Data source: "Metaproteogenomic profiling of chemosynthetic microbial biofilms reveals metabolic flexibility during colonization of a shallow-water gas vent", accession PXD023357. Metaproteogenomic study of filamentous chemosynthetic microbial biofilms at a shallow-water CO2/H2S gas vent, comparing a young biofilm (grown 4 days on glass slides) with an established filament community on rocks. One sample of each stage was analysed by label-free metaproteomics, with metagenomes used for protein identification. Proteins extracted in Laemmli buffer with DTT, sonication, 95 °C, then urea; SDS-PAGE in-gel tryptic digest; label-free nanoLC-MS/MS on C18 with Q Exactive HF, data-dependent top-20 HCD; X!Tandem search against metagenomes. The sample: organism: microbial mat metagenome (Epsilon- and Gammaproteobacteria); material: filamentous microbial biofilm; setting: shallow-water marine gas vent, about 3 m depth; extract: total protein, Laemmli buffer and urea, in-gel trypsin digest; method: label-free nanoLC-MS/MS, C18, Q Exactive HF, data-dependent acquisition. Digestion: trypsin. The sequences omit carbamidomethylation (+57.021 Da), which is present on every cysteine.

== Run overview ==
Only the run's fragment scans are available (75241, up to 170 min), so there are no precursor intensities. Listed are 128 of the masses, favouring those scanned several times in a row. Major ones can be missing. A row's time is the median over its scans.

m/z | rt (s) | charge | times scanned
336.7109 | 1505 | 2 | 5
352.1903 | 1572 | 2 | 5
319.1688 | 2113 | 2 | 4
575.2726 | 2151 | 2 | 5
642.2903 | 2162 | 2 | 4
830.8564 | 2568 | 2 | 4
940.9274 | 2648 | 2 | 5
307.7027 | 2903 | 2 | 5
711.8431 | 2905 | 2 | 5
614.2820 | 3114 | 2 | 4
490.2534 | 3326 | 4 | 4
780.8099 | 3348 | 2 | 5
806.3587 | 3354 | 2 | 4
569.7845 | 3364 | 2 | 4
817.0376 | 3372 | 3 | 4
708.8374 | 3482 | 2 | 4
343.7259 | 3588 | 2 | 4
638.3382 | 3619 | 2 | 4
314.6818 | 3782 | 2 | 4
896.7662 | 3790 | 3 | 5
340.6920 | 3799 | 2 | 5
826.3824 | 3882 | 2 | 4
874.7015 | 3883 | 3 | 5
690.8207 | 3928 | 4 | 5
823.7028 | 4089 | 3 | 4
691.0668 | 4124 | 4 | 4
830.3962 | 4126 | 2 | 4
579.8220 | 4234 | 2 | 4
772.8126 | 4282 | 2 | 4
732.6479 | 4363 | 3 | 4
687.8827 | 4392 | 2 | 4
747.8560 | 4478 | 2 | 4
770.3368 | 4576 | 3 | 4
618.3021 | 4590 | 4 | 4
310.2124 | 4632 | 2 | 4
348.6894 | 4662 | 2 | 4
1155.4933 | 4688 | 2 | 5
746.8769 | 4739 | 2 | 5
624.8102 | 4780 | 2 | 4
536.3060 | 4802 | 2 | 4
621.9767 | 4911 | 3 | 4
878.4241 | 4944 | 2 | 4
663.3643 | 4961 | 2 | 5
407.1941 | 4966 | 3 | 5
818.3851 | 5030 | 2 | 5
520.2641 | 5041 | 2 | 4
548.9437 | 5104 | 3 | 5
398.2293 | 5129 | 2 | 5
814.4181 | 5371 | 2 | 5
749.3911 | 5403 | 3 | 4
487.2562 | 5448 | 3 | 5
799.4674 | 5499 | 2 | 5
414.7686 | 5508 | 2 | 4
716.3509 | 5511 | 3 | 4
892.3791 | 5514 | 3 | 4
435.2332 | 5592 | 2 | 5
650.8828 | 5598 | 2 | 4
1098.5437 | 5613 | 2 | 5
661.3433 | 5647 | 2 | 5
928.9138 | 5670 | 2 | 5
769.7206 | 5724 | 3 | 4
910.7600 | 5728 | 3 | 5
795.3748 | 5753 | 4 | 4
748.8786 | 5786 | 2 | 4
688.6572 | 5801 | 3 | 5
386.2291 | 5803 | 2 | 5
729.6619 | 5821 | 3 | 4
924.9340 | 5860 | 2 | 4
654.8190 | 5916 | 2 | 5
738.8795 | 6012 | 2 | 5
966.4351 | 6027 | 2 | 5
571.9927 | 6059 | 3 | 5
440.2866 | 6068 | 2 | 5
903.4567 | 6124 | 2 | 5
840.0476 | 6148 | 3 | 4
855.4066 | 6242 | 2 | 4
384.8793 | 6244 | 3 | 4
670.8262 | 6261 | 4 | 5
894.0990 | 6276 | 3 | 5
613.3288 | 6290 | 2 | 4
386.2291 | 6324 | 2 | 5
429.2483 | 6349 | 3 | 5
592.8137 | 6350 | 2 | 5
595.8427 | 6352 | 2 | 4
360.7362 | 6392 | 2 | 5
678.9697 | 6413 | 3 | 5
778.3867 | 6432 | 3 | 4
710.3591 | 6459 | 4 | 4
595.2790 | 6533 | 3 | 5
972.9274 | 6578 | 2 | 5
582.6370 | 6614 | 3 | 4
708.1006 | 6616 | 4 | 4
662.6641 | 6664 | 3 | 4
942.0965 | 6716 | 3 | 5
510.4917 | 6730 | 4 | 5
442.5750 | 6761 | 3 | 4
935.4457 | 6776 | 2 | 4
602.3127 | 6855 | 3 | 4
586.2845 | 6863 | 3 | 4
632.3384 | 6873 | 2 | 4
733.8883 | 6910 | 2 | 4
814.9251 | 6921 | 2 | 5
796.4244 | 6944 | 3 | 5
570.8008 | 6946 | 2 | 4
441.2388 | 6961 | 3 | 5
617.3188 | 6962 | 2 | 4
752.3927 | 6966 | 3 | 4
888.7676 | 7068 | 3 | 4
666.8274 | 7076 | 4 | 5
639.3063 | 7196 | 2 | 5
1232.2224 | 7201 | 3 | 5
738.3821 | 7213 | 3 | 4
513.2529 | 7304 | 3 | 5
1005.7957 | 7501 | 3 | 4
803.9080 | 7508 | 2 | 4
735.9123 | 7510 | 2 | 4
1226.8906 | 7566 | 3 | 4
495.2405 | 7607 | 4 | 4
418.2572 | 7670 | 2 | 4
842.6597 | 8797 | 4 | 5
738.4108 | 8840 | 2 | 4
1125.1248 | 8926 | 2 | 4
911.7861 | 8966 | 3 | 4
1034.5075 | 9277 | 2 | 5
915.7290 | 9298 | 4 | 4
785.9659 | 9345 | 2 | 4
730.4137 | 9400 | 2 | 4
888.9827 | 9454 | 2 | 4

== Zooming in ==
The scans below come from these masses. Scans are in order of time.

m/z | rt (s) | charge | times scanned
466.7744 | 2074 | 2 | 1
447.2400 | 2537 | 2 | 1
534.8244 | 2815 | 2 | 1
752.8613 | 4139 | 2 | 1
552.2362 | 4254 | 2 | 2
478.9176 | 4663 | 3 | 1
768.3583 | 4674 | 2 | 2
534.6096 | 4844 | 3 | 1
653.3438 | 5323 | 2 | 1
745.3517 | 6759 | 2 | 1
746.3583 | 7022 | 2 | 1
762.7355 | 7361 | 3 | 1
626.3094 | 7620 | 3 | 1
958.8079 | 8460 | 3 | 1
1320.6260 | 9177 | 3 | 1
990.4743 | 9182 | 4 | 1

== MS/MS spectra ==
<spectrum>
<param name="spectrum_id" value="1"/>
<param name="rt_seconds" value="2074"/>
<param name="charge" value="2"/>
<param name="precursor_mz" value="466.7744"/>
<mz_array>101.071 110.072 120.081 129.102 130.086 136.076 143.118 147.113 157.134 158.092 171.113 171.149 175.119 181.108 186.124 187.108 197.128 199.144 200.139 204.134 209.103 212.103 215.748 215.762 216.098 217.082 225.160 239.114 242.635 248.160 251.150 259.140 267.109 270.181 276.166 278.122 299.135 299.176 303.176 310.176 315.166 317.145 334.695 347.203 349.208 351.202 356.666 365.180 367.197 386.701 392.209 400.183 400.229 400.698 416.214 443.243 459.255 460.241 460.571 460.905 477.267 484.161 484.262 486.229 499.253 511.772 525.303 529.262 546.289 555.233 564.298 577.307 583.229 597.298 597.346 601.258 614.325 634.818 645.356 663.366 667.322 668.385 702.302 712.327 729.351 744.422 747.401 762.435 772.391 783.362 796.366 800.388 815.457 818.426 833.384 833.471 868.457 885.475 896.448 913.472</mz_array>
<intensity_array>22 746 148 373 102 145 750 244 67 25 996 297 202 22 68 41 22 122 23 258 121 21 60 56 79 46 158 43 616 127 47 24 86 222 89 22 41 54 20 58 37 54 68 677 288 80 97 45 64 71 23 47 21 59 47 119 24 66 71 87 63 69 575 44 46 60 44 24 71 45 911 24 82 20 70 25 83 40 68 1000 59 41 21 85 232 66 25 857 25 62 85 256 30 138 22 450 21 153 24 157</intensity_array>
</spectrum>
Fragment assignments: y_1 = 147.11, y_2 = 248.16, y_3 = 349.21, y_4 = 477.27, y_5 = 564.30, y_6 = 663.37, y_7 = 762.44, y_8 = 833.47, b_2 = 171.11, b_3 = 270.18, y_1-H2O = 129.10, y_1-NH3 = 130.09, y_4-H2O = 459.26, y_4-NH3 = 460.24, y_5-H2O = 546.29, y_6-H2O = 645.36, y_7-H2O = 744.42, y_8-H2O = 815.46, a_2 = 143.12, int VV-CO = 171.15, int VS = 187.11, int VV = 199.14, int SQ = 216.10, int SQT-H2O = 299.14, int VSQ = 315.17, int SQT = 317.15, int VSQT = 416.21, imm Q = 101.07
Suggested sequence: VAVVSQTTK
Estimated confidence: 0.99
Other candidates: none close
Likely also present: KDRVDDALHATR (3+, m/z 466.25): y_1 = 175.12, y_2 = 276.17, y_3 = 347.20, b_3 = 400.23, y_4 = 484.26, y_5 = 597.35, b_5 = 614.33, y_6 = 668.39, b_6 = 729.35, b_7 = 800.39, b_8 = 913.47

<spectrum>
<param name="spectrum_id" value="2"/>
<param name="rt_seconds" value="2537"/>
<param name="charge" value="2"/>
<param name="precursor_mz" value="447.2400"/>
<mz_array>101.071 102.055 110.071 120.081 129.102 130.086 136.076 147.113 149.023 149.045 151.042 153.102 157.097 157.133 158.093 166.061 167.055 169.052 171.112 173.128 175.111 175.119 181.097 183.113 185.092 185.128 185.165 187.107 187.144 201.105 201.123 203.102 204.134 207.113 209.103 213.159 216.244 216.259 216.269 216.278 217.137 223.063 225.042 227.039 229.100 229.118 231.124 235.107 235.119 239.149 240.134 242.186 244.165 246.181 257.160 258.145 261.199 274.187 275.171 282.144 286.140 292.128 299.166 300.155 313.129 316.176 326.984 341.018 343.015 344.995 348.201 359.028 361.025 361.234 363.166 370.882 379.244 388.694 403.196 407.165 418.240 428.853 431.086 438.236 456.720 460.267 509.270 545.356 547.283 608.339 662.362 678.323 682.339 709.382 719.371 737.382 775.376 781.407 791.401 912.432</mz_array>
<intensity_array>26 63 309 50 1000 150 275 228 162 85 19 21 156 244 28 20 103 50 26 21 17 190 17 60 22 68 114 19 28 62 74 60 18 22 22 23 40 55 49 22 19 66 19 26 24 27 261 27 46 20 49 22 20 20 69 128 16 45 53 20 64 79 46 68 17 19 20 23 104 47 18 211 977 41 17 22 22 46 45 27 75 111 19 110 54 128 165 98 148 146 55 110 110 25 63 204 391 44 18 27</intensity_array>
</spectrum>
Fragment assignments: -
Suggested sequence: none found

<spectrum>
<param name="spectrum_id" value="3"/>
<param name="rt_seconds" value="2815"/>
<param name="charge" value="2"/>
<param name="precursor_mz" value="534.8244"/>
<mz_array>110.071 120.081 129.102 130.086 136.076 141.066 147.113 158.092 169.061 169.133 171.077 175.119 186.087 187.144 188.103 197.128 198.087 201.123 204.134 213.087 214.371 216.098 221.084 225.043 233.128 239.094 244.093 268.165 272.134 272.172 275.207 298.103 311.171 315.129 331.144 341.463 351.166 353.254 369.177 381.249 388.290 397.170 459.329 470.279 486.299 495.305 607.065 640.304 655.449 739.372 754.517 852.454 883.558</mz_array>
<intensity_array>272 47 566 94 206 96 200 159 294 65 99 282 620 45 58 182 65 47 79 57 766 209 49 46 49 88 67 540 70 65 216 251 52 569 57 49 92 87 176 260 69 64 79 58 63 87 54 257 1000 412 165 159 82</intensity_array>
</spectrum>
Fragment assignments: y_1 = 147.11, y_2 = 275.21, y_3 = 388.29, y_4 = 459.33, y_6 = 655.45, y_7 = 754.52, y_8 = 883.56, b_2 = 186.09, b_3 = 315.13, y_1-H2O = 129.10, y_1-NH3 = 130.09, b_2-NH3 = 169.06, b_3-NH3 = 298.10, b_4-NH3 = 397.17, a_2 = 158.09, int PVA = 268.17, int PVAI = 381.25
Suggested sequence: ANEVPVAIKK
Estimated confidence: 0.99
Other candidates: none close

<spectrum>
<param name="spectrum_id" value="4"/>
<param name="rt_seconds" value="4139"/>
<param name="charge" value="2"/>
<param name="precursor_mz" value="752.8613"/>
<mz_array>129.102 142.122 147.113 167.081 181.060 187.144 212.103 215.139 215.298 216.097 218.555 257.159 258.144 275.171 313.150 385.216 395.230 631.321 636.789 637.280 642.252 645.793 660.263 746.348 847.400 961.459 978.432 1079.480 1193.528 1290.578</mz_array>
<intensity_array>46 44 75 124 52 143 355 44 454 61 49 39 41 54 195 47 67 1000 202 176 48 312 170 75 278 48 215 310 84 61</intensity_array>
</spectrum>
Fragment assignments: y_1 = 147.11, y_2 = 275.17, y_5 = 631.32, y_6 = 746.35, y_7 = 847.40, y_8 = 978.43, y_9 = 1079.48, y_10 = 1193.53, y_11 = 1290.58, y_11++ = 645.79, b_2 = 215.14, y_1-H2O = 129.10, y_2-H2O = 257.16, y_2-NH3 = 258.14, y_3-H2O = 385.22, y_11-H2O++ = 636.79, y_11-NH3++ = 637.28, a_2 = 187.14, int PN = 212.10, int NT = 216.10, int TPN = 313.15, int PNTMTD = 660.26
Suggested sequence: LTPNTMTDPMQQK
Estimated confidence: 0.99
Other candidates: none close

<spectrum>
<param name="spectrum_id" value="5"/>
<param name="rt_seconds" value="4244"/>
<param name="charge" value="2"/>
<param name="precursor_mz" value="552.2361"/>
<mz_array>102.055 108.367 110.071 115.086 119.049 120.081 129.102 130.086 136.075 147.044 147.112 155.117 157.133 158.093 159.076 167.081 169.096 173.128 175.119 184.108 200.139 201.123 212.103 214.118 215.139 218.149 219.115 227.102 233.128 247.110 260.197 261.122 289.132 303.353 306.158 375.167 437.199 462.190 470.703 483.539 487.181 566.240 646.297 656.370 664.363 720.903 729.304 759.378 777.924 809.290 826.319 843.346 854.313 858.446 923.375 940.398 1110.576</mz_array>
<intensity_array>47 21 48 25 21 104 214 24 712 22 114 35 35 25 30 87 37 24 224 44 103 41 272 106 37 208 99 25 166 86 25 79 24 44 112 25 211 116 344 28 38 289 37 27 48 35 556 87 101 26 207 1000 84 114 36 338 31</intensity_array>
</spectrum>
Fragment assignments: y_1 = 175.12, y_2 = 306.16, y_3 = 437.20, y_4 = 566.24, y_5 = 729.30, y_6 = 843.35, y_7 = 940.40, y_7++ = 470.70, b_2 = 261.12, b_3 = 375.17, y_1-NH3 = 158.09, y_2-NH3 = 289.13, y_6-NH3 = 826.32, y_7-NH3 = 923.38, y_7-NH3++ = 462.19, a_2 = 233.13, int PN-CO = 184.11, int PN = 212.10, imm E = 102.06, imm Y = 136.08
Suggested sequence: YPNYEMMR
Estimated confidence: 0.99
Other candidates: none close

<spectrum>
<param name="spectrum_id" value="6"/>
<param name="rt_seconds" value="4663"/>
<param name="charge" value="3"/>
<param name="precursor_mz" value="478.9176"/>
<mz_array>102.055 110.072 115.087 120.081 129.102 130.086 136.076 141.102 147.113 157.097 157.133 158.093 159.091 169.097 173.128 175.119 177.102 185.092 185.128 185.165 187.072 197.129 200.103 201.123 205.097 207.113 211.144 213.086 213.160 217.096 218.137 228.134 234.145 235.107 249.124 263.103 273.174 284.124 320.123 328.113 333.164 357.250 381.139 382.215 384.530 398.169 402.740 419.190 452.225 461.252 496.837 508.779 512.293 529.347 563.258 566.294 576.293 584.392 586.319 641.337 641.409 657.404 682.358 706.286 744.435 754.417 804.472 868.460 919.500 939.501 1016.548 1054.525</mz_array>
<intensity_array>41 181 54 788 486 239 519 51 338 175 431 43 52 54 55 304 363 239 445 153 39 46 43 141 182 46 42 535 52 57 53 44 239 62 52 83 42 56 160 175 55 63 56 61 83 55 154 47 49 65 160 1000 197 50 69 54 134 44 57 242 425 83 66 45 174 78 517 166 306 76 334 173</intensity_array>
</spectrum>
Fragment assignments: y_1 = 147.11, y_3 = 357.25, y_5 = 584.39, y_6 = 641.41, y_7 = 804.47, y_7++ = 402.74, y_8 = 919.50, y_9 = 1016.55, y_9++ = 508.78, y_10++ = 566.29, b_2 = 157.10, b_4 = 419.19, y_1-NH3 = 130.09, a_2 = 129.10, int GF-CO = 177.10, int DP-CO = 185.09, int GF = 205.10, int PL = 211.14, int DP = 213.09, int FD-CO = 235.11, int FD = 263.10, int GFD = 320.12, int DPD = 328.11, imm F = 120.08, imm Y = 136.08
Suggested sequence: VGFDPDYGARPLK
Estimated confidence: 0.99
Other candidates: none close

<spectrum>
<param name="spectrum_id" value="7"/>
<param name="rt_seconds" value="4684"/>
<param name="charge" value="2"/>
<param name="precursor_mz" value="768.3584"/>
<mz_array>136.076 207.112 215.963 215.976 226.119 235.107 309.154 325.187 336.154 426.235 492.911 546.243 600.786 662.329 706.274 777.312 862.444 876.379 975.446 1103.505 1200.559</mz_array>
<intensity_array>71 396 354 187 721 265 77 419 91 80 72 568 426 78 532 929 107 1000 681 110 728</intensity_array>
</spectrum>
Fragment assignments: y_5 = 546.24, y_6 = 706.27, y_7 = 777.31, y_8 = 876.38, y_9 = 975.45, y_10 = 1103.51, y_11 = 1200.56, y_11++ = 600.79, b_2 = 235.11, b_3 = 336.15, a_2 = 207.11, int PQ = 226.12, int PQV = 325.19, int TPQV = 426.24
Suggested sequence: SFTPQVVACPGCGR
Estimated confidence: 0.99
Other candidates: none close

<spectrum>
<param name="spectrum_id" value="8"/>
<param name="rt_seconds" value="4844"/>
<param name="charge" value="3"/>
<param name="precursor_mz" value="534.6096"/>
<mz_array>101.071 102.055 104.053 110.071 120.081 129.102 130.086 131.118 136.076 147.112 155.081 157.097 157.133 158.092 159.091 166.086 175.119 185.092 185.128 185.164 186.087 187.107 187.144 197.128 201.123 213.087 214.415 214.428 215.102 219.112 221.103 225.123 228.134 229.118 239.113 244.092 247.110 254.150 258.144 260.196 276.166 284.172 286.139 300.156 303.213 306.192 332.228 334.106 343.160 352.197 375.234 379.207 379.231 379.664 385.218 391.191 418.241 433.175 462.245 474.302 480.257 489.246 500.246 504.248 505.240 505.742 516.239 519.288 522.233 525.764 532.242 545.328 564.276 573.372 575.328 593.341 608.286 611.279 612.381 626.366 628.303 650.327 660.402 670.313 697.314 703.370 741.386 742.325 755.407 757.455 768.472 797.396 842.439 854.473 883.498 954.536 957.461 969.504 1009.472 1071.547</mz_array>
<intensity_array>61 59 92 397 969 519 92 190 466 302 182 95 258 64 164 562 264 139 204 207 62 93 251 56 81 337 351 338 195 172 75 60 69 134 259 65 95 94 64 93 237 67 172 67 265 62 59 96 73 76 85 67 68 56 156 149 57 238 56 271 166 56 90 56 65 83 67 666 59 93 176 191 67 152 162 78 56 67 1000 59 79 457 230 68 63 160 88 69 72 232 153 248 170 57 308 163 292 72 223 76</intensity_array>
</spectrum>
Fragment assignments: y_1 = 147.11, y_2 = 303.21, y_3 = 418.24, y_4 = 519.29, y_5 = 650.33, y_6 = 797.40, y_8 = 1009.47, y_8++ = 505.24, b_3 = 379.21, b_4 = 480.26, b_5 = 593.34, y_1-H2O = 129.10, y_1-NH3 = 130.09, b_2-NH3 = 225.12, b_4-H2O = 462.25, b_5-H2O = 575.33, int HTL = 352.20, imm Q = 101.07, imm M = 104.05, imm H = 110.07, imm F = 120.08, y_8++ 13C = 505.74
Suggested sequence: LQHTLPDFMTDRK
Estimated confidence: 0.99
Other candidates: none close

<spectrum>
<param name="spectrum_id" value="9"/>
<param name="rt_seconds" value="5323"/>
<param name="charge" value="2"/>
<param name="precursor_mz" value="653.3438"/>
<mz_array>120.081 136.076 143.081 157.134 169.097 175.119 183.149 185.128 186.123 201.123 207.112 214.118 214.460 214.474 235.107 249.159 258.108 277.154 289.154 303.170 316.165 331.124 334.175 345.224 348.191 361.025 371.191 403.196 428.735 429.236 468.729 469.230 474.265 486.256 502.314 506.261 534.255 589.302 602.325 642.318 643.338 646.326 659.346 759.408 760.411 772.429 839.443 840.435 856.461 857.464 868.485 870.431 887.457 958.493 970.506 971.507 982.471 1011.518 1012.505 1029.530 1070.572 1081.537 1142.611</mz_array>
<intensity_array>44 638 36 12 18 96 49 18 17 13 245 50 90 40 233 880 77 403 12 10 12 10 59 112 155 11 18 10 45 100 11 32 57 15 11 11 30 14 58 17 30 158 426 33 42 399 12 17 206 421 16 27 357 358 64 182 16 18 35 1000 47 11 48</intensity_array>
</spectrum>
Fragment assignments: -
Suggested sequence: unassigned

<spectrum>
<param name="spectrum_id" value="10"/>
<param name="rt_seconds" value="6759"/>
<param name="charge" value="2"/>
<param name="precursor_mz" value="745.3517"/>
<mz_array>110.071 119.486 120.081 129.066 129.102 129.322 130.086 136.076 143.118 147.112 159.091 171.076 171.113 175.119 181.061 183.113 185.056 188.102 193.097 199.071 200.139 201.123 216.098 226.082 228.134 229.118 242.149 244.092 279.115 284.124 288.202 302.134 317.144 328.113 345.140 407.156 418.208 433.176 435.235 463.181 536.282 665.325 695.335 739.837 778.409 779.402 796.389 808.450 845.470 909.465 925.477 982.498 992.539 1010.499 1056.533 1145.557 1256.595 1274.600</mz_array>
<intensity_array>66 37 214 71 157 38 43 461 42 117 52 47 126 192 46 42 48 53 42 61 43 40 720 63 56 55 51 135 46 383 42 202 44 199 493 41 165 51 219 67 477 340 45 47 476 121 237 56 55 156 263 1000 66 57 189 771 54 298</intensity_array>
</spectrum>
Fragment assignments: y_1 = 175.12, y_3 = 435.24, y_4 = 536.28, y_5 = 665.33, y_6 = 778.41, y_7 = 925.48, y_8 = 982.50, y_9 = 1145.56, y_10 = 1274.60, b_2 = 216.10, b_3 = 345.14, y_3-NH3 = 418.21, y_10-H2O = 1256.60, b_2-NH3 = 199.07, b_3-NH3 = 328.11, a_2 = 188.10, a_3 = 317.14, int NE-H2O = 226.08, int NE = 244.09, int NEY = 407.16, imm F = 120.08, imm Y = 136.08
Suggested sequence: TNEYGFLETPYR
Estimated confidence: 0.99
Other candidates: none close

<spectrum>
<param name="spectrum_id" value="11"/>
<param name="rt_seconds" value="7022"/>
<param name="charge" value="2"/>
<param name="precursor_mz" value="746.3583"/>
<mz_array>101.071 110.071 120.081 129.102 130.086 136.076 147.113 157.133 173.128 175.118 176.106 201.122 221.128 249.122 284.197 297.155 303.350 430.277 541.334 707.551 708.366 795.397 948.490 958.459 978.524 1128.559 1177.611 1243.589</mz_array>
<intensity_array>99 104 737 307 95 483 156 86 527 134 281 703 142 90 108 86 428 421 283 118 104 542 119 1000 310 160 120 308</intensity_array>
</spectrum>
Fragment assignments: y_1 = 175.12, y_4 = 430.28, y_6 = 708.37, y_7 = 795.40, y_8 = 958.46, y_10 = 1128.56, y_11 = 1243.59, b_2 = 249.12, a_2 = 221.13, imm F = 120.08, imm Y = 136.08
Suggested sequence: FTDGLYSYDALAR
Estimated confidence: 0.99
Other candidates: none close

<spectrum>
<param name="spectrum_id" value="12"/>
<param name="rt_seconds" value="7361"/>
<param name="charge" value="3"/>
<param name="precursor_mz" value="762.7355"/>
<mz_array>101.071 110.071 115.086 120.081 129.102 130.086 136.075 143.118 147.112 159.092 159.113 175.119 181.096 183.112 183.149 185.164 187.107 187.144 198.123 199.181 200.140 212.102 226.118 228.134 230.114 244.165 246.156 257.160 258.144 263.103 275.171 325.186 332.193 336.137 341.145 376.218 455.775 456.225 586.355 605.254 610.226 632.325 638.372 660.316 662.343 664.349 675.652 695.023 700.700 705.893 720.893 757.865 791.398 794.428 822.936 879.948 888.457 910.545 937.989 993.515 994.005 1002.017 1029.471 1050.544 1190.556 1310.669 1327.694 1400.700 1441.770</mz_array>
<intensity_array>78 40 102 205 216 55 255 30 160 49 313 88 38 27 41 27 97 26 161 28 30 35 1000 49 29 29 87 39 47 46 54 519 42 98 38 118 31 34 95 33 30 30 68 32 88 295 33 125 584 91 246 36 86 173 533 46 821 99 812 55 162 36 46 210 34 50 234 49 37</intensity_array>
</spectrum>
Fragment assignments: -
Suggested sequence: unknown

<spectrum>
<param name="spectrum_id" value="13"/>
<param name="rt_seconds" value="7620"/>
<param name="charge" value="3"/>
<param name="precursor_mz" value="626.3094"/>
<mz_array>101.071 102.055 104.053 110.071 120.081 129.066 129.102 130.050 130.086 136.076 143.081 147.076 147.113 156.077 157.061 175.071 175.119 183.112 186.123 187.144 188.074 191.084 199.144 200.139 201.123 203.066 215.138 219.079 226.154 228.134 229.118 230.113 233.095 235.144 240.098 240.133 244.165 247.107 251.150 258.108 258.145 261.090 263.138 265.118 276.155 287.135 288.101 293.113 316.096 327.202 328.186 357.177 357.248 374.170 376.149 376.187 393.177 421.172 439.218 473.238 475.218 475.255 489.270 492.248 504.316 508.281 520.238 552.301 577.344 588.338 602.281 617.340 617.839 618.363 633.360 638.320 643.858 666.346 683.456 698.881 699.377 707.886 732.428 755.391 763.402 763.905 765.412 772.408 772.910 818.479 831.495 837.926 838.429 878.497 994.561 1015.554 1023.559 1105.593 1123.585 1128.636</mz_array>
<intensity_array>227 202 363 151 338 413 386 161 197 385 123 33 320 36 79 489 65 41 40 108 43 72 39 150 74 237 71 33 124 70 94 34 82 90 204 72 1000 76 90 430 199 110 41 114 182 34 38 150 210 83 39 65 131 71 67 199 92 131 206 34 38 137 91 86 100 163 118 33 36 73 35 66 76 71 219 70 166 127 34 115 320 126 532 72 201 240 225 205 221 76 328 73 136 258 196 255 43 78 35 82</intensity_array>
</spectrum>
Fragment assignments: y_1 = 147.11, y_2 = 276.16, y_3 = 439.22, y_4 = 552.30, y_5 = 666.35, y_6 = 765.41, y_7 = 878.50, y_8 = 1015.55, y_8++ = 508.28, y_9 = 1128.64, y_11++ = 643.86, y_12++ = 707.89, y_13++ = 772.41, y_14++ = 837.93, b_2 = 203.07, y_1-H2O = 129.10, y_1-NH3 = 130.09, y_2-H2O = 258.15, y_12-H2O++ = 698.88, y_12-NH3++ = 699.38, y_13-H2O++ = 763.40, b_3-H2O = 316.10, a_2 = 175.07, int QSA = 287.14, int IVN = 327.20, imm Q = 101.07, imm E = 102.06, imm M = 104.05, imm H = 110.07, imm Y = 136.08, y_13-H2O++ 13C = 763.91, y_13++ 13C = 772.91, y_14++ 13C = 838.43
Suggested sequence: DSMEQSALHIVNIYEK
Estimated confidence: 0.99
Other candidates: none close
Likely also present: GAEYVVEFIPK (2+, m/z 626.33): b_2 = 129.07, y_2 = 244.17, b_3 = 258.11, y_3 = 357.25, b_4 = 421.17, y_4 = 504.32, b_5 = 520.24, y_5 = 633.36, y_6 = 732.43, y_7 = 831.50, y_8 = 994.56

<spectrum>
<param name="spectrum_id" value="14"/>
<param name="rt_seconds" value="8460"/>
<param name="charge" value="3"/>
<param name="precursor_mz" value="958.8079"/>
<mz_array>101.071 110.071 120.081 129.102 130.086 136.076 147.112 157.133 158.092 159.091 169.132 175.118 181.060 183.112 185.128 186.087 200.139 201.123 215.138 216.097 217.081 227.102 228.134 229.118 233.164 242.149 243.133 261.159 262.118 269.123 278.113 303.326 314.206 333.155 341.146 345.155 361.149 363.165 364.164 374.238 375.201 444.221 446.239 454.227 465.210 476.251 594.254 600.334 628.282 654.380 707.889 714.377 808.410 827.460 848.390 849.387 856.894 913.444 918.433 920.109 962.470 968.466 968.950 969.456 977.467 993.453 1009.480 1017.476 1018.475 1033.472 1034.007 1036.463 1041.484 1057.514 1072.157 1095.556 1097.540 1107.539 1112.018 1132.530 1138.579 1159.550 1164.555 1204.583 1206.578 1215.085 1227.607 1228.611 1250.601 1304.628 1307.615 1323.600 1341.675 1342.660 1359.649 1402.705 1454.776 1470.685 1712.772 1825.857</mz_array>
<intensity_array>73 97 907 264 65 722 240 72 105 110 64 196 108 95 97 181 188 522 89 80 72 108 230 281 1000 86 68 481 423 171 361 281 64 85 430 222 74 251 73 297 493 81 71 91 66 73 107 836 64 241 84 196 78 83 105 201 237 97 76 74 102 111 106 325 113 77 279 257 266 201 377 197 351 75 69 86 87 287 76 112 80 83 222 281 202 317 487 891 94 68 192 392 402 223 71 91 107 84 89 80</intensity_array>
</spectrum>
Fragment assignments: y_1 = 147.11, y_3 = 374.24, y_5 = 600.33, y_6 = 714.38, y_7 = 827.46, y_9 = 1057.51, y_10 = 1204.58, y_12 = 1470.69, y_14 = 1712.77, y_14++ = 856.89, y_15 = 1825.86, y_15++ = 913.44, y_16++ = 977.47, y_17++ = 1034.01, y_18++ = 1107.54, y_19++ = 1164.56, y_20++ = 1215.09, y_21++ = 1250.60, y_22++ = 1307.62, b_2 = 261.16, b_3 = 375.20, b_4 = 446.24, y_1-H2O = 129.10, y_1-NH3 = 130.09, y_14-NH3++ = 848.39, y_16-H2O++ = 968.47, y_16-NH3++ = 968.95, y_20-NH3++ = 1206.58, a_2 = 233.16, int FNA = 333.16, int NPE = 341.15, int TNF-H2O = 345.16, int TNF = 363.17, int LNPE = 454.23, int TNFL = 476.25, imm Q = 101.07, imm H = 110.07, imm F = 120.08
Suggested sequence: LFNATNFLQLNQEHFDDLNPENIK
Estimated confidence: 0.99
Other candidates: none close

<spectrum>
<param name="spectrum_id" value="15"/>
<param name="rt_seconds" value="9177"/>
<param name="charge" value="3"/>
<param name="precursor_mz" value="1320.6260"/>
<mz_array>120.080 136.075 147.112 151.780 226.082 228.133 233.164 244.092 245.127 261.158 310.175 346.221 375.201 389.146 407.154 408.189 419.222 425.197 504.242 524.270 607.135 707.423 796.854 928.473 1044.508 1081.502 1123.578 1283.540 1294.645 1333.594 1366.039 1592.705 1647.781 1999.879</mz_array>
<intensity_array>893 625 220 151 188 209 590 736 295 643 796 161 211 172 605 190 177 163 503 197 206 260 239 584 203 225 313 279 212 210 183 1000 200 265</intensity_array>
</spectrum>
Fragment assignments: y_1 = 147.11, y_2 = 310.18, y_3 = 425.20, y_4 = 524.27, y_8 = 928.47, y_14 = 1592.71, y_14++ = 796.85, y_17 = 1999.88, b_2 = 261.16, b_3 = 375.20, b_4 = 504.24, a_2 = 233.16, int NE-H2O = 226.08, int LN = 228.13, int NE = 244.09, int PF = 245.13, int CIN[+0.9840] = 389.15, int NEY = 407.15, int PFY = 408.19, imm F = 120.08, imm Y = 136.08
Suggested sequence: FLNEYVQNCIN[+0.9840]TVHILPFYPYSSDDGFSIVDYK isolated at M+1
Estimated confidence: 0.30
Other candidates: FLNEYVQN[+0.9840]CINTVHILPFYPYSSDDGFSIVDYK isolated at M+1 0.30; FLNEYVQNCINTVHILPFYPYSSDDGFSIVDYK isolated at M+2 0.20; FLNEYVQ[+0.9840]NCINTVHILPFYPYSSDDGFSIVDYK isolated at M+1 0.10

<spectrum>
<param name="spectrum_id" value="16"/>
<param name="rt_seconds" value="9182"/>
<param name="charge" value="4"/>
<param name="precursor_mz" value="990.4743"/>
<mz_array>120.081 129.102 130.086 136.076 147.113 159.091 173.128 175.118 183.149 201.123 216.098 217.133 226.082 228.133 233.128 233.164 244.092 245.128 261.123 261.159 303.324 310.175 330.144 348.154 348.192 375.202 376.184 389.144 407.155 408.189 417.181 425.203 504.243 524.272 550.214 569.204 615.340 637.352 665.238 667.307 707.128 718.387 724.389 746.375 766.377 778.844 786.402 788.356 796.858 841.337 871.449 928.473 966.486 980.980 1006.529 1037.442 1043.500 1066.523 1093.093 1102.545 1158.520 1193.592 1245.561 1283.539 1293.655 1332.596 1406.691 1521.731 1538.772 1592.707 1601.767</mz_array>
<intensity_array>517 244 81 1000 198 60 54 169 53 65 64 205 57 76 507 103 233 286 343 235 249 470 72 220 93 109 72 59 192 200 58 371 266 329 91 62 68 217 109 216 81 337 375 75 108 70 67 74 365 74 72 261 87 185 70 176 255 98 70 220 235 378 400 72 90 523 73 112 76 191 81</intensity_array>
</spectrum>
Fragment assignments: y_1 = 147.11, y_2 = 310.18, y_3 = 425.20, y_4 = 524.27, y_5 = 637.35, y_6 = 724.39, y_7 = 871.45, y_8 = 928.47, y_9 = 1043.50, y_10 = 1158.52, y_11 = 1245.56, y_12 = 1332.60, y_14 = 1592.71, y_14++ = 796.86, b_2 = 261.16, b_3 = 375.20, b_4 = 504.24, b_5 = 667.31, b_6 = 766.38, y_1-H2O = 129.10, y_1-NH3 = 130.09, a_2 = 233.16, int TV-CO = 173.13, int TV = 201.12, int NT = 216.10, int PF-CO = 217.13, int NE-H2O = 226.08, int LN = 228.13, int YP-CO = 233.13, int NE = 244.09, int PF = 245.13, int YP = 261.12, int PYS-H2O = 330.14, int PYS = 348.15, int FSI = 348.19, int NEY-H2O = 389.14, int NEY = 407.16, int PFY = 408.19, int PYSSD = 550.21, int PYSSDD = 665.24, imm F = 120.08, imm Y = 136.08
Suggested sequence: FLNEYVQNCINTVHILPFYPYSSDDGFSIVDYK isolated at M+1
Estimated confidence: 0.95
Other candidates: none close

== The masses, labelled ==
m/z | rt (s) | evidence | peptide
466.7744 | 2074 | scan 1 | VAVVSQTTK
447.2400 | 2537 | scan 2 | unassigned
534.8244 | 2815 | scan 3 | ANEVPVAIKK
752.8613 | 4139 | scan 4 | LTPNTMTDPMQQK
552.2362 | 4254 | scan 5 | YPNYEMMR
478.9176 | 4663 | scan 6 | VGFDPDYGARPLK
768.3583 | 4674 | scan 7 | SFTPQVVACPGCGR
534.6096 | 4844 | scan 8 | LQHTLPDFMTDRK
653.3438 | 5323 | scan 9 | unassigned
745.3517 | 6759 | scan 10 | TNEYGFLETPYR
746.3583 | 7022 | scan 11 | FTDGLYSYDALAR
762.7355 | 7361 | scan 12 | unassigned
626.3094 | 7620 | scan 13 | DSMEQSALHIVNIYEK
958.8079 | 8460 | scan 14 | LFNATNFLQLNQEHFDDLNPENIK
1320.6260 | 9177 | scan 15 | FLNEYVQNCIN[+0.9840]TVHILPFYPYSSDDGFSIVDYK isolated at M+1 (uncertain)
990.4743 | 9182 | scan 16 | FLNEYVQNCINTVHILPFYPYSSDDGFSIVDYK isolated at M+1